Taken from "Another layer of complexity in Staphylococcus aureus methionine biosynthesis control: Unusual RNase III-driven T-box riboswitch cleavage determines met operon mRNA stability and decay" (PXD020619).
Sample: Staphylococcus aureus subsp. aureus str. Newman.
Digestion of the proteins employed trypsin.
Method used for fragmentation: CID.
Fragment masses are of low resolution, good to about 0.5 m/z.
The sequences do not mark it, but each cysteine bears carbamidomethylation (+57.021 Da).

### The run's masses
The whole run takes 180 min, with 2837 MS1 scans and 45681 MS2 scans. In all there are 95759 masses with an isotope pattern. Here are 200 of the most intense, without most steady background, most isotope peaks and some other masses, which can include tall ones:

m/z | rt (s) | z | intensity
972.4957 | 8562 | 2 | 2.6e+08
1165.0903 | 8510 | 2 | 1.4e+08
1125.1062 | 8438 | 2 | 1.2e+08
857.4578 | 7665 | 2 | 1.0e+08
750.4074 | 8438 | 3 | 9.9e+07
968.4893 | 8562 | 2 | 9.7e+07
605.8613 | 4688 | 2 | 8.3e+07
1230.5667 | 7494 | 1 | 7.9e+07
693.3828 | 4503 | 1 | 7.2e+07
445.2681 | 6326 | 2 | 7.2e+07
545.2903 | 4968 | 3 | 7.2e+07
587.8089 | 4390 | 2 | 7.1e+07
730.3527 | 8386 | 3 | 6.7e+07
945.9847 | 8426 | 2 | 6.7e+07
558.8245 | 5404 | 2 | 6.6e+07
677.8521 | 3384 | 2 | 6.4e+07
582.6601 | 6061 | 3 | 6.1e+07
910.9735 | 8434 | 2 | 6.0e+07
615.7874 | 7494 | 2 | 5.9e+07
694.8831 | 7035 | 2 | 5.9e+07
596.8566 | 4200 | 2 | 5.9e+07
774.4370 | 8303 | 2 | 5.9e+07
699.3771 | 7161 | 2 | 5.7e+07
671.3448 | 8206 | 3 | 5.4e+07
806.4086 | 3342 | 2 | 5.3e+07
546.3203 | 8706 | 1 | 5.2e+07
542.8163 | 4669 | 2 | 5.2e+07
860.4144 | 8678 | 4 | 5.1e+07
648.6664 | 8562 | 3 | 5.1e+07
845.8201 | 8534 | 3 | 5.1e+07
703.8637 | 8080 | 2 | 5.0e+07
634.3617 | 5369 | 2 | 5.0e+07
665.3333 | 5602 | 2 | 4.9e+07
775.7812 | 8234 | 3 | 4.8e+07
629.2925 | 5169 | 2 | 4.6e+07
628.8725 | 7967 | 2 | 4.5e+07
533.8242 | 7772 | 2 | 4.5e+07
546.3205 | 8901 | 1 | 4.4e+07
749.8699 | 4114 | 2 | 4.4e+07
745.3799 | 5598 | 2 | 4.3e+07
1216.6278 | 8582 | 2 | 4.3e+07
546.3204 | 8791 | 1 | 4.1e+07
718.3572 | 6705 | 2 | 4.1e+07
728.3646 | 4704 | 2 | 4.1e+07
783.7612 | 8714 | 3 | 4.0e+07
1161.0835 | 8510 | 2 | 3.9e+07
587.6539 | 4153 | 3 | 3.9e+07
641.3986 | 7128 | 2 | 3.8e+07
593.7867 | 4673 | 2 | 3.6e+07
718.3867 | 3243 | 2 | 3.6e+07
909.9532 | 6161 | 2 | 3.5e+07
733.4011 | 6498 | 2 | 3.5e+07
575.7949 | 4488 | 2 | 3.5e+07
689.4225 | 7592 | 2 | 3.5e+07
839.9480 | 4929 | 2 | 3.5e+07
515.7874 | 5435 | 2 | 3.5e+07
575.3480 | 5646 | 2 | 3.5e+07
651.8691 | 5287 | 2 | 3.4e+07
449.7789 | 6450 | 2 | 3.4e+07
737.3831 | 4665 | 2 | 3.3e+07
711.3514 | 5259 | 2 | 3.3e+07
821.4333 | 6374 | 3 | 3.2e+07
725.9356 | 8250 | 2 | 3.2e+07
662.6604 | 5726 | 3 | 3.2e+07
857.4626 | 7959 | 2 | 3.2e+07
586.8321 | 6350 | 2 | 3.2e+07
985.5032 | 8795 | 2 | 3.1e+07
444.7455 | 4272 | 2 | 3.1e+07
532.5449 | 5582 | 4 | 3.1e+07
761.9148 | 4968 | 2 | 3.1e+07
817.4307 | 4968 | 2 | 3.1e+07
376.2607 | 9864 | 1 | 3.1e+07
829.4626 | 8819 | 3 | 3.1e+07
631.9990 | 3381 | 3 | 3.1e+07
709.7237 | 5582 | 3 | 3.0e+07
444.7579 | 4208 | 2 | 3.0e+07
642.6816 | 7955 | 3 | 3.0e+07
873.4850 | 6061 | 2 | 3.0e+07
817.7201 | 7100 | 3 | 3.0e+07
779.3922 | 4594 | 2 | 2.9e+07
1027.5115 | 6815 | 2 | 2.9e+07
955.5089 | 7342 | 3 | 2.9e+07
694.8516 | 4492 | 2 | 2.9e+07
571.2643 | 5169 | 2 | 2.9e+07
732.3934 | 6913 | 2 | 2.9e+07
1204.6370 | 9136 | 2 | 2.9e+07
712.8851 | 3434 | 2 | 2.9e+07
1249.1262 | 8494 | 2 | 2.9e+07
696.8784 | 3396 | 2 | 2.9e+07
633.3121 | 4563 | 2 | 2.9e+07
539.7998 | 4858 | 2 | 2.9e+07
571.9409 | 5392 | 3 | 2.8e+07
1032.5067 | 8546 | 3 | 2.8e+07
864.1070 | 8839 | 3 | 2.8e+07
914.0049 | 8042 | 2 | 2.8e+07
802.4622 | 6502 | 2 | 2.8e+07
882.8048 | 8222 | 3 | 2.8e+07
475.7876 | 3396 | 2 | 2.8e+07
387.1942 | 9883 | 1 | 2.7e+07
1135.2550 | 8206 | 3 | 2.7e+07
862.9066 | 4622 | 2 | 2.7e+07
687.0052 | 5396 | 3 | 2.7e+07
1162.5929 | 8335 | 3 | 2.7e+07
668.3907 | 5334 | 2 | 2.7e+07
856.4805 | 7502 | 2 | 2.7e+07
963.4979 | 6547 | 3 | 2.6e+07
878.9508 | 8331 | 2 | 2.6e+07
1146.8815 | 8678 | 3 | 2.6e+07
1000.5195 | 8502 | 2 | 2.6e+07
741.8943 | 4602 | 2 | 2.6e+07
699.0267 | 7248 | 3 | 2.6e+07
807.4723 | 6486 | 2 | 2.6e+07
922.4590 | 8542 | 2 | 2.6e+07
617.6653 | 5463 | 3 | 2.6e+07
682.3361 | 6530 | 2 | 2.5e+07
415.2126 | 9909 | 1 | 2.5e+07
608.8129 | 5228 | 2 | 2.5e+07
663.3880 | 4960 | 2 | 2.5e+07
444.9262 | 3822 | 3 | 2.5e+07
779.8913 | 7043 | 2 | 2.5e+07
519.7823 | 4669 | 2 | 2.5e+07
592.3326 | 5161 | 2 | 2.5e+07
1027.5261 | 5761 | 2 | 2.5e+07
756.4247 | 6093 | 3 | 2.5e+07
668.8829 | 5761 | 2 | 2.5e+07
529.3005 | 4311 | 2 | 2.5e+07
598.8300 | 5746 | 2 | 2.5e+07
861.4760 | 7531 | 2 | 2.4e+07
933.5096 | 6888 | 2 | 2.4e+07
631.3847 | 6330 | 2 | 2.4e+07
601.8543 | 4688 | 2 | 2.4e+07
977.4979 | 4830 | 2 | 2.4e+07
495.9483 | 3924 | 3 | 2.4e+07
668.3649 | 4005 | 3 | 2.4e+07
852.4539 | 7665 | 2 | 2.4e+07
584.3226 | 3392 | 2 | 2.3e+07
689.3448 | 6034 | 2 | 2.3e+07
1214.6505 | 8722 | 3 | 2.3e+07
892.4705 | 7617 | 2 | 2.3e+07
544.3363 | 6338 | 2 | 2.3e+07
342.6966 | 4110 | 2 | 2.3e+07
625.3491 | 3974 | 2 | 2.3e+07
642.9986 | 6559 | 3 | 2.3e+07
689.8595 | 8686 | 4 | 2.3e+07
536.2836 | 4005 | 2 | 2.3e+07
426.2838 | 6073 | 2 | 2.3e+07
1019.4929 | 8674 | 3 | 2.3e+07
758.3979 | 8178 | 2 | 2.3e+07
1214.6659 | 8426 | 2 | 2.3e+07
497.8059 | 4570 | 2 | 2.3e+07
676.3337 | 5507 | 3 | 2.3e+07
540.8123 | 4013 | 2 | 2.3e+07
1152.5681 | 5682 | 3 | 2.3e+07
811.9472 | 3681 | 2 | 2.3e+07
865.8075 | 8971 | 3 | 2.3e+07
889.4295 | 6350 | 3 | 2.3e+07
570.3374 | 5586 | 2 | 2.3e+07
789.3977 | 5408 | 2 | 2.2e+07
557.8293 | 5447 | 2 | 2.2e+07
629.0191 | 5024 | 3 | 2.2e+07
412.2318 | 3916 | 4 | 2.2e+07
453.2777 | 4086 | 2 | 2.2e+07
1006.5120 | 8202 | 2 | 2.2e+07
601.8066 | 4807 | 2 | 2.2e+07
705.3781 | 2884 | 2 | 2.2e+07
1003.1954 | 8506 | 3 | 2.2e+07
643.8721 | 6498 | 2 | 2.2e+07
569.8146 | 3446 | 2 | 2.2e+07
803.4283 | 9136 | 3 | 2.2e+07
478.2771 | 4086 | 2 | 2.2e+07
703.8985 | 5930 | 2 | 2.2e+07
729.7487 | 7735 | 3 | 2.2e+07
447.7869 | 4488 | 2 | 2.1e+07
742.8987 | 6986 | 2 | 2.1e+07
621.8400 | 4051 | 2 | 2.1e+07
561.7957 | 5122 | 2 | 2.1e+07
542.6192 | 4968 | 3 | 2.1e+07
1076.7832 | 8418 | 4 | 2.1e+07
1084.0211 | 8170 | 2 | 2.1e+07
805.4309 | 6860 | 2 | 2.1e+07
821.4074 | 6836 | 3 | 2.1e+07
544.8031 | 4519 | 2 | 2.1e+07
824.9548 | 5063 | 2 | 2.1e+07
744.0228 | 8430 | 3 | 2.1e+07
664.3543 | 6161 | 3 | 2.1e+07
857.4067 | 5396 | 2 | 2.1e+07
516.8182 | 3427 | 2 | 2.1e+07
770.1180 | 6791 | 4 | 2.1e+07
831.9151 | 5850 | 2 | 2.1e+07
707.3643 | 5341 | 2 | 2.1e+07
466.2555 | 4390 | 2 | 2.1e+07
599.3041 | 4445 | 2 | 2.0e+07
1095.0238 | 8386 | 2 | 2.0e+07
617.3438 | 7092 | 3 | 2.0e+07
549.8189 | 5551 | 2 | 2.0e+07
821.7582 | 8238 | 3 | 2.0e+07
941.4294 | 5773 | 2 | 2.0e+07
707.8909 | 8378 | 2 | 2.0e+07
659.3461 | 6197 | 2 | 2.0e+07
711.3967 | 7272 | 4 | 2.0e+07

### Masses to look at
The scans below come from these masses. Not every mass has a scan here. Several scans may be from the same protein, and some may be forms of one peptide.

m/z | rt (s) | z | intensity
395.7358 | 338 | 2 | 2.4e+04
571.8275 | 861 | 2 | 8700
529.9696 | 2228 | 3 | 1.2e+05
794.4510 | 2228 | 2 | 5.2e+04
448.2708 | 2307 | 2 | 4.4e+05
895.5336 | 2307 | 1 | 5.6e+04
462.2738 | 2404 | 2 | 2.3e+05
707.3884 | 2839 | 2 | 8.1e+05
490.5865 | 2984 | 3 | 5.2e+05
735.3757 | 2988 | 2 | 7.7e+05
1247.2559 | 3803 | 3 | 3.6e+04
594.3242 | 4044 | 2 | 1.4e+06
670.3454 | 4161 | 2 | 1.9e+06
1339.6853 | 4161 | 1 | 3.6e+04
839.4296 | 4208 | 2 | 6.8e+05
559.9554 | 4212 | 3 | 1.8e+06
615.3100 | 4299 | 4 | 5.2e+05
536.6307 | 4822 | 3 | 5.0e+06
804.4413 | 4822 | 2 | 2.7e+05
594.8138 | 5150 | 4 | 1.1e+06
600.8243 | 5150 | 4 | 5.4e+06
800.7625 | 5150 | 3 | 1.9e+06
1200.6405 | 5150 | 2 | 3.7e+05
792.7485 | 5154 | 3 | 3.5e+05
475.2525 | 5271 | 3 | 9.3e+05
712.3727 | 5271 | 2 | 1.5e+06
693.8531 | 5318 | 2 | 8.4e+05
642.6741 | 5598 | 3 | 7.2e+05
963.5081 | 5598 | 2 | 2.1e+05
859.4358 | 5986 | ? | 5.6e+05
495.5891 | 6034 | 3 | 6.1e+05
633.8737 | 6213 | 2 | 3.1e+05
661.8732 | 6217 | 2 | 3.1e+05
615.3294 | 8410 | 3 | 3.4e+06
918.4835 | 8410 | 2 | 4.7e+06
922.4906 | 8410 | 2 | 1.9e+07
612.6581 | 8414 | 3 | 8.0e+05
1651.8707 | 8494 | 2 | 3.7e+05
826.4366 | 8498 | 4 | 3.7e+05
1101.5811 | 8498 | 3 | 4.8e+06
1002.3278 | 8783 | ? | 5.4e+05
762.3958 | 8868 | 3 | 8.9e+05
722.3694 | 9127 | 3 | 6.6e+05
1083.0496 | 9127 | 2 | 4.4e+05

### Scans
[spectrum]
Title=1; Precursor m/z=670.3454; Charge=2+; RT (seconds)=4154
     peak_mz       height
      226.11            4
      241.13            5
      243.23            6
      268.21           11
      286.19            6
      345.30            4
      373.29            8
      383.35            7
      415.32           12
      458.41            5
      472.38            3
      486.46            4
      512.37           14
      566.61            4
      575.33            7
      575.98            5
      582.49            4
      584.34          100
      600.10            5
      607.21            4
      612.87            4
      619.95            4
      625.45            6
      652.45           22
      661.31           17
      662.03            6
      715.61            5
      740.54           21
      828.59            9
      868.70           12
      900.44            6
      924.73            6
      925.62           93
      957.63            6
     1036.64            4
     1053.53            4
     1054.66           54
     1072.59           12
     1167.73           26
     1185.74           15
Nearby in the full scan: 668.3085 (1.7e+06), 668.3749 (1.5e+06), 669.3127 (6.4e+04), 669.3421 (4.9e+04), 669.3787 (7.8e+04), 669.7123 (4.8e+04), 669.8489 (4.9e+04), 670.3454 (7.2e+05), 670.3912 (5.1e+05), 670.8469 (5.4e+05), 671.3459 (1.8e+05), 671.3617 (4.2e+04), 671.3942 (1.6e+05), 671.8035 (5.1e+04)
Labelled peaks: 383.35 -> y3 | 512.37 -> y4 | 625.45 -> y5 | 740.54 -> y6 | 868.70 -> y7 | 925.62 -> y8 | 1054.66 -> y9 | 1167.73 -> y10 | 584.34 -> y10^2 | 619.95 -> y11^2 | 286.19 -> b3 | 415.32 -> b4 | 472.38 -> b5 | 715.61 -> b7 | 828.59 -> b8 | 957.63 -> b9 | 1072.59 -> b10 | 1185.74 -> b11 | 1036.64 -> y9-18 | 582.49 -> b6-18 | 268.21 -> b3-18 or y2 | 661.31 -> prec-18^2
Possible sequences:
#1 TALEGQDIEDIK(+8.01) (secure)
From: Chaperone protein DnaK (dnaK, A6QHC3)

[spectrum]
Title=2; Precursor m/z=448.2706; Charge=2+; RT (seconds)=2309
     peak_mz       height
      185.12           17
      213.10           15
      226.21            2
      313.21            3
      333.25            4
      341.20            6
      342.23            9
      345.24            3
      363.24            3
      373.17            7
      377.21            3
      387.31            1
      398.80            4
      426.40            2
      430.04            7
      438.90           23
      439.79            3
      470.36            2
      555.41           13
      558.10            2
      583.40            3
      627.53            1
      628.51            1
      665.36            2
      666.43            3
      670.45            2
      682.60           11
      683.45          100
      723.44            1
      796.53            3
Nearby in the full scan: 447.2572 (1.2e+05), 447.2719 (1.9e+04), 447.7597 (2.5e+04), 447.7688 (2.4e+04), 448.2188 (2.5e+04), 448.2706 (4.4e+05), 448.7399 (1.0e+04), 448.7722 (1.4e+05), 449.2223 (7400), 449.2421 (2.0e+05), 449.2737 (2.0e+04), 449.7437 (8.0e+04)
Labelled peaks: 226.21 -> y2 | 313.21 -> y3 | 426.40 -> y4 | 555.41 -> y5 | 683.45 -> y6 | 342.23 -> y6^2 | 796.53 -> y7 | 398.80 -> y7^2 | 213.10 -> b2 | 341.20 -> b3 | 470.36 -> b4 | 583.40 -> b5 | 670.45 -> b6 | 665.36 -> y6-18 | 666.43 -> y6-17 | 333.25 -> y6-18^2 | 723.44 -> b7-18 | 185.12 -> a2
Possible sequences:
#1 VIQELSAK(+8.01) (secure)
From: Chaperone protein DnaK (dnaK, A6QHC3)

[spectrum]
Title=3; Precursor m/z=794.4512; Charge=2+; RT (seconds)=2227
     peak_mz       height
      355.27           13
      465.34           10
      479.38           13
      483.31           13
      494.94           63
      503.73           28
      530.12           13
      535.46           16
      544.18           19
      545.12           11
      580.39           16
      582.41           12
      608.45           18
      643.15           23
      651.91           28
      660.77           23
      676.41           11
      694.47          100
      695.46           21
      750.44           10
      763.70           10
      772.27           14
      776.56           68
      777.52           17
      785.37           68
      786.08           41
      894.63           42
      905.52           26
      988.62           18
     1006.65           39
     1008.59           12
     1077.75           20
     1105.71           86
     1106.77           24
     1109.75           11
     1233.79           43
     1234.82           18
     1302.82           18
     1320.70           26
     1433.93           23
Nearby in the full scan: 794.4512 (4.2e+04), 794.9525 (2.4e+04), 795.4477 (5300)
Labelled peaks: 355.27 -> y3 | 483.31 -> y4 | 582.41 -> y5 | 894.63 -> y8 | 1008.59 -> y9 | 1109.75 -> y10 | 479.38 -> b4 | 580.39 -> b5 | 694.47 -> b6 | 905.52 -> b8 | 1006.65 -> b9 | 1105.71 -> b10 | 1233.79 -> b11 | 1320.70 -> b12 | 1433.93 -> b13 | 465.34 -> y4-18 | 676.41 -> b6-18 | 988.62 -> b9-18 | 1302.82 -> b12-18 | 1077.75 -> a10 | 785.37 -> prec-18^2 | 695.46 -> b6+i | 1106.77 -> b10+i | 1234.82 -> b11+i
Possible sequences:
#1 R(+10.01)QAITNPNTVQSIK(+8.01) (secure)
From: Chaperone protein DnaK (dnaK, A6QHC3)

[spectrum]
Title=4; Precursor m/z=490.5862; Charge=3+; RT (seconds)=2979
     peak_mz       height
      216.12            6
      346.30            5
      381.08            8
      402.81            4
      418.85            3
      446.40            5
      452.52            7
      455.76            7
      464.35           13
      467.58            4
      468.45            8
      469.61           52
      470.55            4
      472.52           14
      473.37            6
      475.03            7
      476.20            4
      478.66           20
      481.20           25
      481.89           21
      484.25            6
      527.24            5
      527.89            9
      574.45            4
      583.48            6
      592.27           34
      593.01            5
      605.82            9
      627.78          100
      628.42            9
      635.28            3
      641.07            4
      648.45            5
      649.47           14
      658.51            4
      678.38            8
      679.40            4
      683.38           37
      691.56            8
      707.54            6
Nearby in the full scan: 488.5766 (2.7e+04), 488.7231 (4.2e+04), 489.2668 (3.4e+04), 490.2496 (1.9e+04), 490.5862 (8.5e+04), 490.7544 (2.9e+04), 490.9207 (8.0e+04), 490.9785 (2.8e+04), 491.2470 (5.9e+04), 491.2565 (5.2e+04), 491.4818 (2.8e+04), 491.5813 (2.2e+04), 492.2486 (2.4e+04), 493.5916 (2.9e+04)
Labelled peaks: 691.56 -> y6 | 402.81 -> y7^2 | 484.25 -> y8^2 | 527.89 -> y9^2 | 592.27 -> y10^2 | 627.78 -> y11^2 | 678.38 -> y12^2 | 216.12 -> b2 | 658.51 -> b12^2 | 649.47 -> b12-18^2
Possible sequences:
#1 NTAESYLGEK(+8.01)VDK(+8.01) (secure)
From: Chaperone protein DnaK (dnaK, A6QHC3)

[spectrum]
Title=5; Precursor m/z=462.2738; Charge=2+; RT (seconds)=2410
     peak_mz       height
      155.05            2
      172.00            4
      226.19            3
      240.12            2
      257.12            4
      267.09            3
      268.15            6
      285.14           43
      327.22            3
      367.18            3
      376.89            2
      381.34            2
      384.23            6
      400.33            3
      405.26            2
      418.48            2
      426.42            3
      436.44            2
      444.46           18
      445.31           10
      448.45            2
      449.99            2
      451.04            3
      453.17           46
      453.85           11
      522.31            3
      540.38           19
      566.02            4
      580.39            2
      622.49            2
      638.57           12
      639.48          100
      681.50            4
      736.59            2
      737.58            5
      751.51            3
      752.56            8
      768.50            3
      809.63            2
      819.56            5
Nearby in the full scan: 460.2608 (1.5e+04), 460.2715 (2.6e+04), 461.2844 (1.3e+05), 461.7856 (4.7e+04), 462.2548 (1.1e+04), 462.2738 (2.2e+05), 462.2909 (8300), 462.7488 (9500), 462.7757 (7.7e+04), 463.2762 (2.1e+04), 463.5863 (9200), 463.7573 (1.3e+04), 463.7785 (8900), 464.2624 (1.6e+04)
Labelled peaks: 226.19 -> y2 | 327.22 -> y3 | 426.42 -> y4 | 540.38 -> y5 | 639.48 -> y6 | 376.89 -> y7^2 | 809.63 -> y8 | 405.26 -> y8^2 | 172.00 -> b2 | 285.14 -> b3 | 384.23 -> b4 | 522.31 -> y5-18 | 267.09 -> b3-18 | 268.15 -> b3-17 | 367.18 -> b4-17 | 580.39 -> b6-17 | 681.50 -> b7-17 | 751.51 -> b8-18 | 257.12 -> a3 | 453.17 -> prec-18^2
Possible sequences:
#1 NGIVNVTAK(+8.01) (secure)
From: Chaperone protein DnaK (dnaK, A6QHC3)

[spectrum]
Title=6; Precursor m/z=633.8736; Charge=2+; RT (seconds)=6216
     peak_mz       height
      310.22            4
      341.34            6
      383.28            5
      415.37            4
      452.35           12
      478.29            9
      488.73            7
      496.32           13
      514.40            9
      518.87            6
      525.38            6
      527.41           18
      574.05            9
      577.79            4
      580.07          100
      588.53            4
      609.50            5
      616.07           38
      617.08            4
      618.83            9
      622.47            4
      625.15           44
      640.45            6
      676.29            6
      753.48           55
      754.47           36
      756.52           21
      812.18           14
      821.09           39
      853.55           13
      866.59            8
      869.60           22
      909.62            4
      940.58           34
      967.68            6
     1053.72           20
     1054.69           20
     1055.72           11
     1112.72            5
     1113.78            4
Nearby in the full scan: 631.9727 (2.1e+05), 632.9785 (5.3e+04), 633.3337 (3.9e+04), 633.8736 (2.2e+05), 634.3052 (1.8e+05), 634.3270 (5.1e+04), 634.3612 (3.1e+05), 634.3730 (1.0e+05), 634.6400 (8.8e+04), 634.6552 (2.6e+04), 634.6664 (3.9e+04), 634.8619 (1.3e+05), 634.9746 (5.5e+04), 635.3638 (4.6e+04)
Labelled peaks: 525.38 -> y4 | 640.45 -> y5 | 753.48 -> y6 | 866.59 -> y7 | 967.68 -> y8 | 1054.69 -> y9 | 514.40 -> b5 | 1112.72 -> b10 | 622.47 -> y5-18 | 518.87 -> y9-18^2 | 383.28 -> b4-18 | 496.32 -> b5-18 | 609.50 -> b6-18 | 853.55 -> b8-18 | 625.15 -> prec-18^2 | 1055.72 -> y9+i | 1113.78 -> b10+i
Possible sequences:
#1 VLSTIIDELQK(+8.01) (secure)
From: Uncharacterized protein (NWMN_2386, A0A0H3KIS6)

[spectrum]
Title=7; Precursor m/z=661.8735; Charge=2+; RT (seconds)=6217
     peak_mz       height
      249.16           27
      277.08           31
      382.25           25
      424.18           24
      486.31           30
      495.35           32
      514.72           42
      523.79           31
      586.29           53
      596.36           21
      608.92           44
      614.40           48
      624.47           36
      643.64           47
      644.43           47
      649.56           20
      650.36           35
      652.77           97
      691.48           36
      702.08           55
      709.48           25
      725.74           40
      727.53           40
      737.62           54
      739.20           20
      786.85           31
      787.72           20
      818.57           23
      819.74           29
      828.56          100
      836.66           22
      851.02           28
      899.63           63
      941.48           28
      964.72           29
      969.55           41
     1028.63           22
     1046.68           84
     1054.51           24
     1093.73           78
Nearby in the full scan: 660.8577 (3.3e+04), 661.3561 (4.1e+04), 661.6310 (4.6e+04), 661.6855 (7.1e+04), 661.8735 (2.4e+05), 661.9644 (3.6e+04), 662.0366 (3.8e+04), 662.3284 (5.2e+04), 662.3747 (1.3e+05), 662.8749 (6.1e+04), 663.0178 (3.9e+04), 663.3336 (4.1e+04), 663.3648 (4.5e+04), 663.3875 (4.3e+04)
Labelled peaks: 486.31 -> y4 | 614.40 -> y5 | 727.53 -> y6 | 828.56 -> y7 | 899.63 -> y8 | 1046.68 -> y9 | 523.79 -> y9^2 | 277.08 -> b2 | 424.18 -> b3 | 495.35 -> b4 | 596.36 -> b5 | 709.48 -> b6 | 1028.63 -> y9-18 | 691.48 -> b6-18 | 249.16 -> a2 | 652.77 -> prec-18^2
Possible sequences:
#1 YLFATIQTLSR(+10.01) (secure)
From: Uncharacterized protein (NWMN_2386, A0A0H3KIS6)

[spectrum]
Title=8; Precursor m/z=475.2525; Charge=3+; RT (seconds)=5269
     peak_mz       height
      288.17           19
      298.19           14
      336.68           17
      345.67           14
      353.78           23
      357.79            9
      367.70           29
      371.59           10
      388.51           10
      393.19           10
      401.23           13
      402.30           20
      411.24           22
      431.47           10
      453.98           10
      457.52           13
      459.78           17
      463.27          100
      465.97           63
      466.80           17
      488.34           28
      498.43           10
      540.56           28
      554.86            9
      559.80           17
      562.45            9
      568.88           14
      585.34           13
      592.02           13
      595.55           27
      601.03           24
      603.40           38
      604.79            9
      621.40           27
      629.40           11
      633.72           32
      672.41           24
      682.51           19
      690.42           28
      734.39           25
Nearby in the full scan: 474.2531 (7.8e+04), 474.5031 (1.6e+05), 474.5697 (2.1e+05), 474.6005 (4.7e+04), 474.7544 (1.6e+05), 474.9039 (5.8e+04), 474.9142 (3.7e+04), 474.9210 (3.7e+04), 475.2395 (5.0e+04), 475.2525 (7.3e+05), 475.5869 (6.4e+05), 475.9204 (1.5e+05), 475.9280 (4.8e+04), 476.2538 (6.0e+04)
Labelled peaks: 288.17 -> y2 | 401.23 -> y3 | 488.34 -> y4 | 603.40 -> y5 | 690.42 -> y6 | 345.67 -> y6^2 | 604.79 -> y10^2 | 621.40 -> b5 | 734.39 -> b6 | 367.70 -> b6^2 | 411.24 -> b7^2 | 568.88 -> b10^2 | 585.34 -> y5-18 | 402.30 -> y7^2 or b7-18^2
Possible sequences:
#1 SKFEELSDSLIR (secure)
From: Chaperone protein DnaK (dnaK, A6QHC3)

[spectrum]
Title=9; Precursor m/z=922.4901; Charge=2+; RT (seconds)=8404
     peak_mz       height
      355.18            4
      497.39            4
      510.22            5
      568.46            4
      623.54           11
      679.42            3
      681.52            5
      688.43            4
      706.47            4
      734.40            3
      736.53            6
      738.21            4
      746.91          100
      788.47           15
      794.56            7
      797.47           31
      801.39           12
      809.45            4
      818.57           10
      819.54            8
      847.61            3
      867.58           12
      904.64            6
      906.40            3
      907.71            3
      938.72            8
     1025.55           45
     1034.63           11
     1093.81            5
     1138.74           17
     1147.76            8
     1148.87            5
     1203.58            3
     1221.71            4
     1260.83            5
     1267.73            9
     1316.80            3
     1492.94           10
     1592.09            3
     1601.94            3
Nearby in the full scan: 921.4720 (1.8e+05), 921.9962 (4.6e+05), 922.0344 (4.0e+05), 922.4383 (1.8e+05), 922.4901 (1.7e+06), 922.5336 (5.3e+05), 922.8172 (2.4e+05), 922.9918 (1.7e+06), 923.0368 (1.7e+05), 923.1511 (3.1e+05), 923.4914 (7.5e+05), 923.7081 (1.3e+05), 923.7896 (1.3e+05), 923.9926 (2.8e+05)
Labelled peaks: 510.22 -> y4 | 623.54 -> y5 | 736.53 -> y6 | 867.58 -> y7 | 938.72 -> y8 | 1025.55 -> y9 | 1138.74 -> y10 | 1267.73 -> y11 | 1492.94 -> y13 | 746.91 -> y13^2 | 797.47 -> y14^2 | 706.47 -> b6 | 906.40 -> b8 | 1221.71 -> b11 | 738.21 -> y13-18^2 | 788.47 -> y14-18^2 | 688.43 -> b6-18 | 801.39 -> b7-18 | 1203.58 -> b11-18 | 1316.80 -> b12-18
Possible sequences:
#1 SYTPQEISAMILQNLK(+8.01) (secure)
From: Chaperone protein DnaK (dnaK, A6QHC3)

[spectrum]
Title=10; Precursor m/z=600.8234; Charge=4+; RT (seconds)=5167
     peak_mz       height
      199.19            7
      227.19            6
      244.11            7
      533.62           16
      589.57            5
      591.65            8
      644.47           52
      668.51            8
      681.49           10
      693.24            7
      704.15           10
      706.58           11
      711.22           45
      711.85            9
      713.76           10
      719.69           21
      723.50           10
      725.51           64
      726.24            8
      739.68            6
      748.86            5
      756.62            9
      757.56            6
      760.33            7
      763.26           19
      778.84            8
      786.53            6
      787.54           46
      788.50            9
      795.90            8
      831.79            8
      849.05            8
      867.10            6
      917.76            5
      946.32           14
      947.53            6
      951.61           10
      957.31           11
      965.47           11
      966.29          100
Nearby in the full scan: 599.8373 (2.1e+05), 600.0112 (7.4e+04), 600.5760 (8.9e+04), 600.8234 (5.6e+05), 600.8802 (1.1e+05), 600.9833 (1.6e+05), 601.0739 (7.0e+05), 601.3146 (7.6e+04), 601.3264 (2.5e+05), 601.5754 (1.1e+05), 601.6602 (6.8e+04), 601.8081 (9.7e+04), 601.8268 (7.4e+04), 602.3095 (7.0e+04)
Labelled peaks: 704.15 -> y12^2 | 760.33 -> y13^2 | 795.90 -> y14^2 | 831.79 -> y15^2 | 917.76 -> y17^2 | 966.29 -> y18^2 | 644.47 -> y18^3 | 725.51 -> y20^3 | 763.26 -> y21^3 | 227.19 -> b2 | 533.62 -> b11^2 | 706.58 -> b20^3 | 199.19 -> a2
Possible sequences:
#1 IINEPTAAALAYGLDK(+8.01)TDK(+8.01)DEK(+8.01) (probable)
From: Chaperone protein DnaK (dnaK, A6QHC3)

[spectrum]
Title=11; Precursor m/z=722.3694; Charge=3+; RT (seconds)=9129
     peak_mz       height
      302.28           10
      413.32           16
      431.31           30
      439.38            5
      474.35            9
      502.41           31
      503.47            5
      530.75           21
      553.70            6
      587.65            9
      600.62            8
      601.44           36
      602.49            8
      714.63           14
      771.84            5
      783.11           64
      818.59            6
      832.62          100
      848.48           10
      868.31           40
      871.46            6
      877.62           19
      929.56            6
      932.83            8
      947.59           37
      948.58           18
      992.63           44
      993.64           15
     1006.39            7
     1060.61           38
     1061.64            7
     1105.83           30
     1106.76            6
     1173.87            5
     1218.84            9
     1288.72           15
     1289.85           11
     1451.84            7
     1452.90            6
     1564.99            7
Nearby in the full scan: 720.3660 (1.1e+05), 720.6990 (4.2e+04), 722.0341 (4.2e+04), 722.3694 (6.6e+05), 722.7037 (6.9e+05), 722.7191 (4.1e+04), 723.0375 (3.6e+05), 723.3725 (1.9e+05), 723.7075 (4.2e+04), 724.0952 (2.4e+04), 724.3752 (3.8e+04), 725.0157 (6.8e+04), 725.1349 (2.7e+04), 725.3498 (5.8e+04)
Labelled peaks: 302.28 -> y2 | 431.31 -> y3 | 502.41 -> y4 | 601.44 -> y5 | 714.63 -> y6 | 877.62 -> y7 | 439.38 -> y7^2 | 992.63 -> y8 | 1105.83 -> y9 | 553.70 -> y9^2 | 1218.84 -> y10 | 848.48 -> b8 | 947.59 -> b9 | 474.35 -> b9^2 | 1060.61 -> b10 | 530.75 -> b10^2 | 1173.87 -> b11 | 587.65 -> b11^2 | 1288.72 -> b12 | 1451.84 -> b13 | 1564.99 -> b14 | 783.11 -> b14^2 | 832.62 -> b15^2 | 868.31 -> b16^2 | 932.83 -> b17^2 | 1006.39 -> b18^2 | 413.32 -> y3-18 | 929.56 -> b9-18 | 503.47 -> y4+i | 602.49 -> y5+i | 948.58 -> b9+i | 993.64 -> y8+i | 1061.64 -> b10+i | 1106.76 -> y9+i | 1289.85 -> b12+i | 1452.90 -> b13+i
Possible sequences:
#1 LGGDDFDQVIIDYLVAEFK(+8.01) (secure)
From: Chaperone protein DnaK (dnaK, A6QHC3)

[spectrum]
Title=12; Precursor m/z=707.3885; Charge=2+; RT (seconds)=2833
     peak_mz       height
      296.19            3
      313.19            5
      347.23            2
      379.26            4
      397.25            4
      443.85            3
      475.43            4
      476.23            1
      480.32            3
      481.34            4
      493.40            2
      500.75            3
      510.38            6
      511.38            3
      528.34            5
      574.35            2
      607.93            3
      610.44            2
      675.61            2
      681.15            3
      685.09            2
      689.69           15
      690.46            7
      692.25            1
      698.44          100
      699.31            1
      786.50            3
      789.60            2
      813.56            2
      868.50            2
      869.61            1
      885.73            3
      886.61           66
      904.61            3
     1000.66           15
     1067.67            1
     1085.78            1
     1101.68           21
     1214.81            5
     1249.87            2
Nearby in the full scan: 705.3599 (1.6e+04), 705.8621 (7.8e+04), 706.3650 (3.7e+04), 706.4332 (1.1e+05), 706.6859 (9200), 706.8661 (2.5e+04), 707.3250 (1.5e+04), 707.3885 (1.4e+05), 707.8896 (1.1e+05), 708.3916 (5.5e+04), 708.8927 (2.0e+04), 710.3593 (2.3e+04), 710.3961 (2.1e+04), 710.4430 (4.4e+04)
Labelled peaks: 347.23 -> y3 | 475.43 -> y4 | 574.35 -> y5 | 675.61 -> y6 | 886.61 -> y8 | 443.85 -> y8^2 | 1000.66 -> y9 | 1101.68 -> y10 | 1214.81 -> y11 | 607.93 -> y11^2 | 313.19 -> b3 | 528.34 -> b5 | 1067.67 -> b10 | 296.19 -> b3-17 | 397.25 -> b4-17 | 510.38 -> b5-18 | 698.44 -> prec-18^2 | 476.23 -> y4+i
Possible sequences:
#1 QAITNPNTVQSIK (secure)
From: Chaperone protein DnaK (dnaK, A6QHC3)

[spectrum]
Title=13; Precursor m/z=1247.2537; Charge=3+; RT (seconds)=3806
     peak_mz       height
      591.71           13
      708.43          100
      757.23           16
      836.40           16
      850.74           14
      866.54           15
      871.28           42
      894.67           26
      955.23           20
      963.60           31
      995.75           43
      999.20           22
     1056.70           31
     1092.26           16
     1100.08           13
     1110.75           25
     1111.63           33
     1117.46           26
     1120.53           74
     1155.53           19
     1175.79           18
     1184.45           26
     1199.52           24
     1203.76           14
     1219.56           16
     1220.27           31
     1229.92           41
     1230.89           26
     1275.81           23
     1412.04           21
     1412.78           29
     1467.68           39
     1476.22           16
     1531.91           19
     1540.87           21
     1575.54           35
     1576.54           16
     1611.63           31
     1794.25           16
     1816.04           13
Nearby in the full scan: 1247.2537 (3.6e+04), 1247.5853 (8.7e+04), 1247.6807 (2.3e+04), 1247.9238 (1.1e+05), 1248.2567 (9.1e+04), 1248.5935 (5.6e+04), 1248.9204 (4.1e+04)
Labelled peaks: 866.54 -> y7 | 1110.75 -> y9 | 757.23 -> y13^2 | 871.28 -> y15^2 | 963.60 -> y17^2 | 999.20 -> y18^2 | 1184.45 -> y22^2 | 1219.56 -> y23^2 | 1412.04 -> y26^2 | 1575.54 -> y29^2 | 1611.63 -> b30^2
Possible sequences:
#1 VYEQAAQQQQQAQGANAGQNNDSTVEDAEFK(+8.01)EVK(+8.01) (probable)
From: Chaperone protein DnaK (dnaK, A6QHC3)

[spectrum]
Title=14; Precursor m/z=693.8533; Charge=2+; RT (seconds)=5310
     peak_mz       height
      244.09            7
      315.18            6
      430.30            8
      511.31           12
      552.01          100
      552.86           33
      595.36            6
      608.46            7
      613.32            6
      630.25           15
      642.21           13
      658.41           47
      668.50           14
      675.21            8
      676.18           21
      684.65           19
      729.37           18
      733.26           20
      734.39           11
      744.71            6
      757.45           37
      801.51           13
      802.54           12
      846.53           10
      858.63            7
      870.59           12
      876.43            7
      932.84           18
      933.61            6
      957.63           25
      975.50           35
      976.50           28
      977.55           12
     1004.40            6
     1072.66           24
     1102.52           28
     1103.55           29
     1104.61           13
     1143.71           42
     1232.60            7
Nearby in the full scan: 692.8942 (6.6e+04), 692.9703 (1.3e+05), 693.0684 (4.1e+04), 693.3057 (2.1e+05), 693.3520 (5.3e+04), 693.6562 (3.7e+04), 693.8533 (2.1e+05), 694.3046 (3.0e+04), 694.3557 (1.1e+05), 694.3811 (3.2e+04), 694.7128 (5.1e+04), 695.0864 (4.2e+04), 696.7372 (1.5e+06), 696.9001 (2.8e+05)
Labelled peaks: 511.31 -> y4 | 658.41 -> y5 | 757.45 -> y6 | 870.59 -> y7 | 957.63 -> y8 | 1072.66 -> y9 | 1143.71 -> y10 | 244.09 -> b2 | 315.18 -> b3 | 430.30 -> b4 | 630.25 -> b6 | 729.37 -> b7 | 876.43 -> b8 | 1004.40 -> b9 | 1103.55 -> b10 | 1232.60 -> b11 | 613.32 -> b6-17 | 858.63 -> b8-18 | 684.65 -> prec-18^2 | 1104.61 -> b10+i
Possible sequences:
#1 NEADSLVFQVEK(+8.01) (secure)
From: Chaperone protein DnaK (dnaK, A6QHC3)

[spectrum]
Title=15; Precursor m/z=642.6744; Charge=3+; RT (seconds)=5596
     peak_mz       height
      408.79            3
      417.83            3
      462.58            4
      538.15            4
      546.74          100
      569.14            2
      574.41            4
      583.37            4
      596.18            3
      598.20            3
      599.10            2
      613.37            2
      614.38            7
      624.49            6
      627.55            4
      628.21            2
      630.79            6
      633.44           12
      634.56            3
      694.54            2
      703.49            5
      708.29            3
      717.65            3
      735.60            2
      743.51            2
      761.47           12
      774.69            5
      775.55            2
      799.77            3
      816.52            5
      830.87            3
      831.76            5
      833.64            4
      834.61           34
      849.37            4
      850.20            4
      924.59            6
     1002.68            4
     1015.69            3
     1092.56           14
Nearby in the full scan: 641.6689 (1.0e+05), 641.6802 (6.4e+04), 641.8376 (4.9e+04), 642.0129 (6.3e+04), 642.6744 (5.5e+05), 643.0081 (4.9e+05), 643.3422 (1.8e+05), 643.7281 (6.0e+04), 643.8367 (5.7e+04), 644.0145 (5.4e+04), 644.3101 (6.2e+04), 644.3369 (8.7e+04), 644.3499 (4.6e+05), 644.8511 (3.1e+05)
Labelled peaks: 614.38 -> y5 | 761.47 -> y6 | 924.59 -> y7 | 1092.56 -> y9 | 546.74 -> y9^2 | 703.49 -> y12^2 | 735.60 -> b7 | 834.61 -> b8 | 417.83 -> b8^2 | 1002.68 -> b10
Possible sequences:
#1 VDK(+8.01)AVITVPAYFNDAER(+10.01) (probable)
From: Chaperone protein DnaK (dnaK, A6QHC3)

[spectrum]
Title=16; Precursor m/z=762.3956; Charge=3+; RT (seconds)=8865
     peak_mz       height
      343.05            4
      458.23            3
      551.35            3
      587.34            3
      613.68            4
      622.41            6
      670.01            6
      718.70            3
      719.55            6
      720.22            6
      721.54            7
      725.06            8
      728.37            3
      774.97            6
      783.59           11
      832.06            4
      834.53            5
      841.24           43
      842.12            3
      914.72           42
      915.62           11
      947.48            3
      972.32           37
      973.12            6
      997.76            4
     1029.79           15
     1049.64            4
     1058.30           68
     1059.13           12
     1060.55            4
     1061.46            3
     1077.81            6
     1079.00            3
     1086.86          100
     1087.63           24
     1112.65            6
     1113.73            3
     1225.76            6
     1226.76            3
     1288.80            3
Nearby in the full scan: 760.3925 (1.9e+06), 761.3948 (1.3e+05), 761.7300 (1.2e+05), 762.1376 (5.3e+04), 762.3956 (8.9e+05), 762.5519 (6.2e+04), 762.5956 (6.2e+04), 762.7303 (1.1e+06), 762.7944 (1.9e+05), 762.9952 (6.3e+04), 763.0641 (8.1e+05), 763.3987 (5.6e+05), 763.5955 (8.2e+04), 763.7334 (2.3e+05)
Against scan 11, the neutral mass is about 120.08 Da heavier. Shared peaks include scan 11's b9, b10 and b12. Shifted by that mass: that scan's y3 to 551.35 (y4 here), y4 to 622.41 (y5 here), y5 to 721.54 (y6 here), y6 to 834.53 (y7 here), y8 to 1112.65 (y9 here).
Labelled peaks: 551.35 -> y4 | 622.41 -> y5 | 721.54 -> y6 | 834.53 -> y7 | 1112.65 -> y9 | 1225.76 -> y10 | 613.68 -> y10^2 | 670.01 -> y11^2 | 719.55 -> y12^2 | 783.59 -> y13^2 | 841.24 -> y14^2 | 914.72 -> y15^2 | 972.32 -> y16^2 | 1029.79 -> y17^2 | 1058.30 -> y18^2 | 1086.86 -> y19^2 | 458.23 -> b5 | 720.22 -> b7 | 947.48 -> b9 | 1060.55 -> b10 | 1288.80 -> b12 | 832.06 -> y14-18^2 | 1061.46 -> b10+i | 1113.73 -> y9+i | 1226.76 -> y10+i
Possible sequences:
#1 LGGDDFDQVIIDYLVAEFKK (secure)
From: Chaperone protein DnaK (dnaK, A6QHC3)

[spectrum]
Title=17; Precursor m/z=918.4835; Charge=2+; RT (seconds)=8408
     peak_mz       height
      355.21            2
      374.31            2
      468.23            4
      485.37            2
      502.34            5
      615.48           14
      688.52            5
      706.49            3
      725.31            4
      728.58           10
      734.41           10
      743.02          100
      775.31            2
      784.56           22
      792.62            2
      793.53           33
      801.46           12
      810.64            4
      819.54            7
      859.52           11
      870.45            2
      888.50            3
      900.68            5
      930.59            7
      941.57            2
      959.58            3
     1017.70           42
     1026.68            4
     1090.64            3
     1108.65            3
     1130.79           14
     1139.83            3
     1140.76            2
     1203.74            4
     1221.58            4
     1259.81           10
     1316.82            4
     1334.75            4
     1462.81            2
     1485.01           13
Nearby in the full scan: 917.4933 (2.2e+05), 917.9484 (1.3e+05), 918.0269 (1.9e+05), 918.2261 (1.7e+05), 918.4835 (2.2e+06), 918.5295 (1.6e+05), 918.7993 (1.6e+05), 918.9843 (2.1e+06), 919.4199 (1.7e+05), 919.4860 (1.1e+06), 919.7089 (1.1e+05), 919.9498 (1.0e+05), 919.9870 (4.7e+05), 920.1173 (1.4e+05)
Against scan 9, this peptide measures about 8.01 Da lighter. The peaks in common include that scan's b6 and b11. Shifted by that mass: scan 9's y4 to 502.34, y5 to 615.48, y6 to 728.58, y7 to 859.52, y8 to 930.59.
Labelled peaks: 374.31 -> y3 | 502.34 -> y4 | 615.48 -> y5 | 728.58 -> y6 | 859.52 -> y7 | 930.59 -> y8 | 1017.70 -> y9 | 1130.79 -> y10 | 1259.81 -> y11 | 1485.01 -> y13 | 743.02 -> y13^2 | 793.53 -> y14^2 | 706.49 -> b6 | 819.54 -> b7 | 1108.65 -> b10 | 1221.58 -> b11 | 1334.75 -> b12 | 1462.81 -> b13 | 485.37 -> y4-17 | 784.56 -> y14-18^2 | 688.52 -> b6-18 | 801.46 -> b7-18 | 888.50 -> b8-18 | 959.58 -> b9-18 | 1090.64 -> b10-18 | 1203.74 -> b11-18 | 1316.82 -> b12-18
Possible sequences:
#1 SYTPQEISAMILQNLK (secure)
From: Chaperone protein DnaK (dnaK, A6QHC3)

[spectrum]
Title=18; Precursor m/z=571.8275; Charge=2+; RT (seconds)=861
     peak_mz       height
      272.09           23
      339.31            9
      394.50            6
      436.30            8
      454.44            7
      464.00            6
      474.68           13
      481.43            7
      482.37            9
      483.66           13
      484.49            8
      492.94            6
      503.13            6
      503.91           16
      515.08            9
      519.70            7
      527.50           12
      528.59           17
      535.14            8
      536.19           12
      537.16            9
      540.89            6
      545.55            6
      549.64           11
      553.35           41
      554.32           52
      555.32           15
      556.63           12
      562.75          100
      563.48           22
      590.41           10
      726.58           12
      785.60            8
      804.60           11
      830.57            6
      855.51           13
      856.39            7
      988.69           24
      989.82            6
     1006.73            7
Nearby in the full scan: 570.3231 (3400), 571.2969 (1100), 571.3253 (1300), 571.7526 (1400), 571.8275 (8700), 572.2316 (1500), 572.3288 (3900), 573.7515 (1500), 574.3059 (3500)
Labelled peaks: 339.31 -> y3 | 454.44 -> y4 | 590.41 -> y5 | 726.58 -> y6 | 855.51 -> y7 | 492.94 -> y8^2 | 528.59 -> y9^2 | 553.35 -> b5 | 804.60 -> b7 | 988.69 -> b9 | 436.30 -> y4-18 | 562.75 -> prec-18^2 | 856.39 -> y7+i | 989.82 -> b9+i
Possible sequences:
#1 SAEEK(+8.01)K(+8.01)DALK(+8.01) (secure)
From: Chaperone protein DnaK (dnaK, A6QHC3)

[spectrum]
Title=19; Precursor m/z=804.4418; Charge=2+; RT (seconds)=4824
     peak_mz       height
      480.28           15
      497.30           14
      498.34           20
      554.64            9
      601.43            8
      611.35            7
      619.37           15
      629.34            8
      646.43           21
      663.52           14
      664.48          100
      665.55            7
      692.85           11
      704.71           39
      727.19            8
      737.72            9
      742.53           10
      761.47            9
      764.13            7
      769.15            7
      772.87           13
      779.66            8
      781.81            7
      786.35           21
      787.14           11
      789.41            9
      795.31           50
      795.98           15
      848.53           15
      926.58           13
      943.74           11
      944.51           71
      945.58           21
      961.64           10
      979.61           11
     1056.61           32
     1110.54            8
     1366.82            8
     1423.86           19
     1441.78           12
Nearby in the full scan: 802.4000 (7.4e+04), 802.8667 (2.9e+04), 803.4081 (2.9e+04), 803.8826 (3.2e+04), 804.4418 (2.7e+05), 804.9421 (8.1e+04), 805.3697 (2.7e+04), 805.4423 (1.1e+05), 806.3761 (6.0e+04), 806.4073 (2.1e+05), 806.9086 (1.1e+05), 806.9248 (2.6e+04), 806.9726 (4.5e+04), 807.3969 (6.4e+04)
Labelled peaks: 664.48 -> y5 | 779.66 -> y6 | 979.61 -> y8 | 619.37 -> y10^2 | 692.85 -> y11^2 | 629.34 -> b5 | 742.53 -> b6 | 944.51 -> b8 | 1423.86 -> b12 | 646.43 -> y5-18 | 848.53 -> y7-18 | 961.64 -> y8-18 | 1366.82 -> y11-18 | 611.35 -> b5-18 | 926.58 -> b8-18 | 601.43 -> a5 | 795.31 -> prec-18^2 | 665.55 -> y5+i | 945.58 -> b8+i
Possible sequences:
#1 SK(+8.01)FEELSDSLIR(+10.01)R(+10.01) (secure)
From: Chaperone protein DnaK (dnaK, A6QHC3)

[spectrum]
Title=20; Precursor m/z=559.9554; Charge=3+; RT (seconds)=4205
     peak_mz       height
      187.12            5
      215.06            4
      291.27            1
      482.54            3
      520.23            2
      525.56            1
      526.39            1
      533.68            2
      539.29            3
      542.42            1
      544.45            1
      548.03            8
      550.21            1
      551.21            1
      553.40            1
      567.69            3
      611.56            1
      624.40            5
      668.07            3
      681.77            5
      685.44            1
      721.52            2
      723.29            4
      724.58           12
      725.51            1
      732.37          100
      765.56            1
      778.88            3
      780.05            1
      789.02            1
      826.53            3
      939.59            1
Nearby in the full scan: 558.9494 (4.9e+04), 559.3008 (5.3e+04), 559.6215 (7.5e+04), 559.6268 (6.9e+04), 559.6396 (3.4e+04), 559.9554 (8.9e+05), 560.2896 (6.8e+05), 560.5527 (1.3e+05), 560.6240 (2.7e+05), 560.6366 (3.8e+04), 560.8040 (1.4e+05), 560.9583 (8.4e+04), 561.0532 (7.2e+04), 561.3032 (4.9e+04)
Labelled peaks: 539.29 -> y9^2 | 567.69 -> y10^2 | 624.40 -> y11^2 | 681.77 -> y12^2 | 732.37 -> y13^2 | 215.06 -> b2 | 723.29 -> y13-18^2 | 826.53 -> b8-18 | 187.12 -> a2
Possible sequences:
#1 TLTDLGENIGEEDK(+8.01)K(+8.01) (secure)
From: Chaperone protein DnaK (dnaK, A6QHC3)

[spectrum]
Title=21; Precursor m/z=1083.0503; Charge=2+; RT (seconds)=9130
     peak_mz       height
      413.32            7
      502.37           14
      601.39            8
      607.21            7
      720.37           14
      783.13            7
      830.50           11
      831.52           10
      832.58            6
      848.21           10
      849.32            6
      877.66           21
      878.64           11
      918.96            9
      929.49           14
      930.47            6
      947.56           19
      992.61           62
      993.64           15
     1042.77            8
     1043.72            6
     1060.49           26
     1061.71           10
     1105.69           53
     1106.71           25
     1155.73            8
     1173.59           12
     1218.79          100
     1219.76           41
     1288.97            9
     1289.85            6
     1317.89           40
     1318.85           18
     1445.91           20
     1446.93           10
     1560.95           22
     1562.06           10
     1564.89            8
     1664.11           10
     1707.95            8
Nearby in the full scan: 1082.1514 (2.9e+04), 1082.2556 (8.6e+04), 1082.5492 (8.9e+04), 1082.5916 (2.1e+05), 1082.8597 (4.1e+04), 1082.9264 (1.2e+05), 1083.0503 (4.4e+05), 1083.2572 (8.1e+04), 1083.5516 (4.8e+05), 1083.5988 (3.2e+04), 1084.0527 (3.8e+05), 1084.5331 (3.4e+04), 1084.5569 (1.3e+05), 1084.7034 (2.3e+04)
The same neutral mass as scan 11, in a different charge state and at about the same time. Shared peaks include that scan's b11, b14, y4, y5, y7, y8, y9 and y10.
Labelled peaks: 502.37 -> y4 | 601.39 -> y5 | 877.66 -> y7 | 992.61 -> y8 | 1105.69 -> y9 | 1218.79 -> y10 | 1317.89 -> y11 | 1445.91 -> y12 | 1560.95 -> y13 | 1707.95 -> y14 | 720.37 -> b7 | 947.56 -> b9 | 1060.49 -> b10 | 1173.59 -> b11 | 1564.89 -> b14 | 1664.11 -> b15 | 413.32 -> y3-18 | 830.50 -> b8-18 | 929.49 -> b9-18 | 1042.77 -> b10-18 | 1155.73 -> b11-18 | 878.64 -> y7+i | 993.64 -> y8+i | 1043.72 -> b10-18+i | 1106.71 -> y9+i | 1219.76 -> y10+i | 1318.85 -> y11+i | 1446.93 -> y12+i | 1562.06 -> y13+i
Possible sequences:
#1 LGGDDFDQVIIDYLVAEFK(+8.01) (secure)
From: Chaperone protein DnaK (dnaK, A6QHC3)

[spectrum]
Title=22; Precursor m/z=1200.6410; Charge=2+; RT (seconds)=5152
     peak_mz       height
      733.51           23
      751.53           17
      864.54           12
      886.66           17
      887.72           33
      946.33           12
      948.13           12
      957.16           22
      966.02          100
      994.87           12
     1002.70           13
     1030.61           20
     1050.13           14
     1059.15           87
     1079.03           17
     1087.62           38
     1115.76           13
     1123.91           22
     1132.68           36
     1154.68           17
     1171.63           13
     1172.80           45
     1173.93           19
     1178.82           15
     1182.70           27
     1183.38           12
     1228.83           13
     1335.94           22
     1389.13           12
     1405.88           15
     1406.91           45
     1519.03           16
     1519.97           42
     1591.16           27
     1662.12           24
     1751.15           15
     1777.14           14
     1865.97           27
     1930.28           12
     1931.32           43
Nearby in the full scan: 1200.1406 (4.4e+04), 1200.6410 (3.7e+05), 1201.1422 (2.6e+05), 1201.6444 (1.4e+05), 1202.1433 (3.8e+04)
Labelled peaks: 751.53 -> y6 | 887.72 -> y7 | 1002.70 -> y8 | 1115.76 -> y9 | 1172.80 -> y10 | 1335.94 -> y11 | 1406.91 -> y12 | 1519.97 -> y13 | 1591.16 -> y14 | 1662.12 -> y15 | 1931.32 -> y18 | 966.02 -> y18^2 | 1087.62 -> y20^2 | 994.87 -> b10 | 1228.83 -> b12 | 1751.15 -> b17 | 1059.15 -> b20^2 | 1123.91 -> b21^2 | 733.51 -> y6-18 | 957.16 -> y18-18^2 | 864.54 -> b9-17 | 1173.93 -> y10+i
Possible sequences:
#1 IINEPTAAALAYGLDK(+8.01)TDK(+8.01)DEK(+8.01) (secure)
From: Chaperone protein DnaK (dnaK, A6QHC3)

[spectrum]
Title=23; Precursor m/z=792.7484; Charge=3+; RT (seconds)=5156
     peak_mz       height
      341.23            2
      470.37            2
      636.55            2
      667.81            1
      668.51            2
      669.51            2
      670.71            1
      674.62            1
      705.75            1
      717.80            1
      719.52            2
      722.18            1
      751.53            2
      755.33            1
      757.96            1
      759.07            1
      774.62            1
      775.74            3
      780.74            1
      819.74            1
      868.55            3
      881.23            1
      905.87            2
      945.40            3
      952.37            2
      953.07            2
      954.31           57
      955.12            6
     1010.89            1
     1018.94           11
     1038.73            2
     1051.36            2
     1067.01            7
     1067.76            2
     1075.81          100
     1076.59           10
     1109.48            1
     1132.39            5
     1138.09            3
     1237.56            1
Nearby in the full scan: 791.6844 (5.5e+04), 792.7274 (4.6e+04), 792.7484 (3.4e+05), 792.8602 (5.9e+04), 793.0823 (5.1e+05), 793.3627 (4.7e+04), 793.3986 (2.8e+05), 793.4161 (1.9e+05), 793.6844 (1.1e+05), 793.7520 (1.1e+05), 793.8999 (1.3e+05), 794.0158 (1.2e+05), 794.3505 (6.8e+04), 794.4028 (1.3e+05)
Relative to scan 10, this peptide measures about 24.04 Da lighter. Moved by the same mass, divided by the ion's charge: scan 10's y17^2 to 905.87, y18^2 to 954.31, y18^3 to 636.55.
Labelled peaks: 905.87 -> y17^2 | 954.31 -> y18^2 | 636.55 -> y18^3 | 1018.94 -> y19^2 | 1075.81 -> y20^2 | 1132.39 -> y21^2 | 470.37 -> b4
Possible sequences:
#1 IINEPTAAALAYGLDKTDKDEK (probable)
From: Chaperone protein DnaK (dnaK, A6QHC3)

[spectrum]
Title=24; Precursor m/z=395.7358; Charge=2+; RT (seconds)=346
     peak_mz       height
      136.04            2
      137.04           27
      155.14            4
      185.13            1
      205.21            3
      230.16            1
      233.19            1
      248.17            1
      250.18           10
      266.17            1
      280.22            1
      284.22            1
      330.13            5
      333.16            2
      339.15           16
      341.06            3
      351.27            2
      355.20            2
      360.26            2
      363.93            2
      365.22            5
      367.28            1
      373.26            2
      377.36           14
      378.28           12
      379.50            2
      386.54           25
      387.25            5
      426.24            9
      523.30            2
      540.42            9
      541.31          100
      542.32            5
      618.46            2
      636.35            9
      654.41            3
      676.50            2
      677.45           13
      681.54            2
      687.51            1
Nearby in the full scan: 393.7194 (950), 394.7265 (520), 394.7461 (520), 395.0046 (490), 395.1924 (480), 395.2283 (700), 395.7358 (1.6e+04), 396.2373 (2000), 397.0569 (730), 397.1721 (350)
Labelled peaks: 155.14 -> y1 | 355.20 -> y3 | 426.24 -> y4 | 541.31 -> y5 | 677.45 -> y6 | 339.15 -> y6^2 | 250.18 -> b2 | 365.22 -> b3 | 636.35 -> b6 | 137.04 -> y1-18 | 523.30 -> y5-18 | 386.54 -> prec-18^2 | 542.32 -> y5+i
Possible sequences:
#1 LK(+8.01)DAAEK(+8.01) (secure)
From: Chaperone protein DnaK (dnaK, A6QHC3)

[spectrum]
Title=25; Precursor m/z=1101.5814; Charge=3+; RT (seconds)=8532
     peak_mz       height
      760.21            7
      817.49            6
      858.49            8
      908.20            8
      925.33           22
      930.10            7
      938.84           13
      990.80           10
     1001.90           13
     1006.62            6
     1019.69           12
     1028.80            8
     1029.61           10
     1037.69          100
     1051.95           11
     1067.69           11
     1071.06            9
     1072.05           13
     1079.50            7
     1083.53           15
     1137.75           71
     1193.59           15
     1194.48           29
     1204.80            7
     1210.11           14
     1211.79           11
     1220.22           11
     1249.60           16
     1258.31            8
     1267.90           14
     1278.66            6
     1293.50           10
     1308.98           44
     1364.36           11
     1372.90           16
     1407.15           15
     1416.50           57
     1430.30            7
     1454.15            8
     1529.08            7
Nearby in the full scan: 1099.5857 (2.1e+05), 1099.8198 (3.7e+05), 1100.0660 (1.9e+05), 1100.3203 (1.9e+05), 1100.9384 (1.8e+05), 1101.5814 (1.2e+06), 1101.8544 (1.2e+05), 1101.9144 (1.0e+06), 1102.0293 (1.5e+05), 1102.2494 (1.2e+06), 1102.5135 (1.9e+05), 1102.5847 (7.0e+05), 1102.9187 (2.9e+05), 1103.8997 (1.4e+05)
Labelled peaks: 1037.69 -> y19^2 | 1137.75 -> y21^2 | 1194.48 -> y22^2 | 1258.31 -> y23^2 | 1308.98 -> y24^2 | 1416.50 -> y26^2 | 1029.61 -> b10 | 1051.95 -> b21^2 | 1028.80 -> y19-18^2 | 1372.90 -> y12 or y25^2
Possible sequences:
#1 DLSGVSQTQISLPFISAGENGPLHLEVNLTR(+10.01) (probable)
From: Chaperone protein DnaK (dnaK, A6QHC3)

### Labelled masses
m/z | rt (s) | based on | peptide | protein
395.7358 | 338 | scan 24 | LK(+8.01)DAAEK(+8.01) | dnaK
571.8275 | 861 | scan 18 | SAEEK(+8.01)K(+8.01)DALK(+8.01) | dnaK
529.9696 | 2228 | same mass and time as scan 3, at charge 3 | R(+10.01)QAITNPNTVQSIK(+8.01) | dnaK
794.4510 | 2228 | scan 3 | R(+10.01)QAITNPNTVQSIK(+8.01) | dnaK
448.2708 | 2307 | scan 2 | VIQELSAK(+8.01) | dnaK
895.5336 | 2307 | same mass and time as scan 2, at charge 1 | VIQELSAK(+8.01) | dnaK
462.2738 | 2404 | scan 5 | NGIVNVTAK(+8.01) | dnaK
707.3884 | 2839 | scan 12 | QAITNPNTVQSIK | dnaK
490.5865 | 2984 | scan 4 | NTAESYLGEK(+8.01)VDK(+8.01) | dnaK
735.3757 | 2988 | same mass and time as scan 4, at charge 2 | NTAESYLGEK(+8.01)VDK(+8.01) | dnaK
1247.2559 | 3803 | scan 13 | VYEQAAQQQQQAQGANAGQNNDSTVEDAEFK(+8.01)EVK(+8.01) | dnaK
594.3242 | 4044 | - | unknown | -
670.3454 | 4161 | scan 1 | TALEGQDIEDIK(+8.01) | dnaK
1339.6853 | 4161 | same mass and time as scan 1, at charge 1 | TALEGQDIEDIK(+8.01) | dnaK
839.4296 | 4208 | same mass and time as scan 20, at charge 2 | TLTDLGENIGEEDK(+8.01)K(+8.01) | dnaK
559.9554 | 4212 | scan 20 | TLTDLGENIGEEDK(+8.01)K(+8.01) | dnaK
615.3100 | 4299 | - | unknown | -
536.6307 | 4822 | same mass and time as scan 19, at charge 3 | SK(+8.01)FEELSDSLIR(+10.01)R(+10.01) | dnaK
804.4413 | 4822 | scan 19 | SK(+8.01)FEELSDSLIR(+10.01)R(+10.01) | dnaK
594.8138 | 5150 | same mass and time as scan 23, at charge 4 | IINEPTAAALAYGLDKTDKDEK | dnaK
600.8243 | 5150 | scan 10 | IINEPTAAALAYGLDK(+8.01)TDK(+8.01)DEK(+8.01) | dnaK
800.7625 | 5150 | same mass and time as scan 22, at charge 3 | IINEPTAAALAYGLDK(+8.01)TDK(+8.01)DEK(+8.01) | dnaK
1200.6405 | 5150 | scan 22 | IINEPTAAALAYGLDK(+8.01)TDK(+8.01)DEK(+8.01) | dnaK
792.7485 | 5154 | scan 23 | IINEPTAAALAYGLDKTDKDEK | dnaK
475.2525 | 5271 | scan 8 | SKFEELSDSLIR | dnaK
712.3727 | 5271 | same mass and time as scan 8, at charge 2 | SKFEELSDSLIR | dnaK
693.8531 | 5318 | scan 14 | NEADSLVFQVEK(+8.01) | dnaK
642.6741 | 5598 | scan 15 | VDK(+8.01)AVITVPAYFNDAER(+10.01) | dnaK
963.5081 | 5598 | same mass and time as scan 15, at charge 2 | VDK(+8.01)AVITVPAYFNDAER(+10.01) | dnaK
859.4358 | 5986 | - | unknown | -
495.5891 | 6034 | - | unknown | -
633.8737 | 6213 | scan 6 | VLSTIIDELQK(+8.01) | Uncharacterized protein (A0A0H3KIS6)
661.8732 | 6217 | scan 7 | YLFATIQTLSR(+10.01) | Uncharacterized protein (A0A0H3KIS6)
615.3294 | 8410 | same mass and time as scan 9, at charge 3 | SYTPQEISAMILQNLK(+8.01) | dnaK
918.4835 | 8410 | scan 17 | SYTPQEISAMILQNLK | dnaK
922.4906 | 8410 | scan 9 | SYTPQEISAMILQNLK(+8.01) | dnaK
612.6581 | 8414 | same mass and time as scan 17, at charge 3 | SYTPQEISAMILQNLK | dnaK
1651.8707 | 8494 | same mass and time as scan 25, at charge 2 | DLSGVSQTQISLPFISAGENGPLHLEVNLTR(+10.01) | dnaK
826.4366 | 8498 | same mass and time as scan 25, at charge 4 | DLSGVSQTQISLPFISAGENGPLHLEVNLTR(+10.01) | dnaK
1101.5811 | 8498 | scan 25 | DLSGVSQTQISLPFISAGENGPLHLEVNLTR(+10.01) | dnaK
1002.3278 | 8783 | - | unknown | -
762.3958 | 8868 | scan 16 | LGGDDFDQVIIDYLVAEFKK | dnaK
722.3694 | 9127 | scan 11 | LGGDDFDQVIIDYLVAEFK(+8.01) | dnaK
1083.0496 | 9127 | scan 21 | LGGDDFDQVIIDYLVAEFK(+8.01) | dnaK

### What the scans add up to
- Scans 1, 2, 3, 4, 5, 8, 9, 10, 11, 12, 13, 14, 15, 16, 17, 18, 19, 20, 21, 22, 23, 24 and 25: 19 peptides of Chaperone protein DnaK (dnaK, A6QHC3). These scans cover residues 55-68, 83-125, 142-163, 197-216, 232-238, 242-285, 451-459, 507-555 and 564-605 of its 610 residues.
- Scans 6 and 7: 2 peptides of Uncharacterized protein (NWMN_2386, A0A0H3KIS6). These scans cover residues 40-50 and 314-324 of its 953 residues.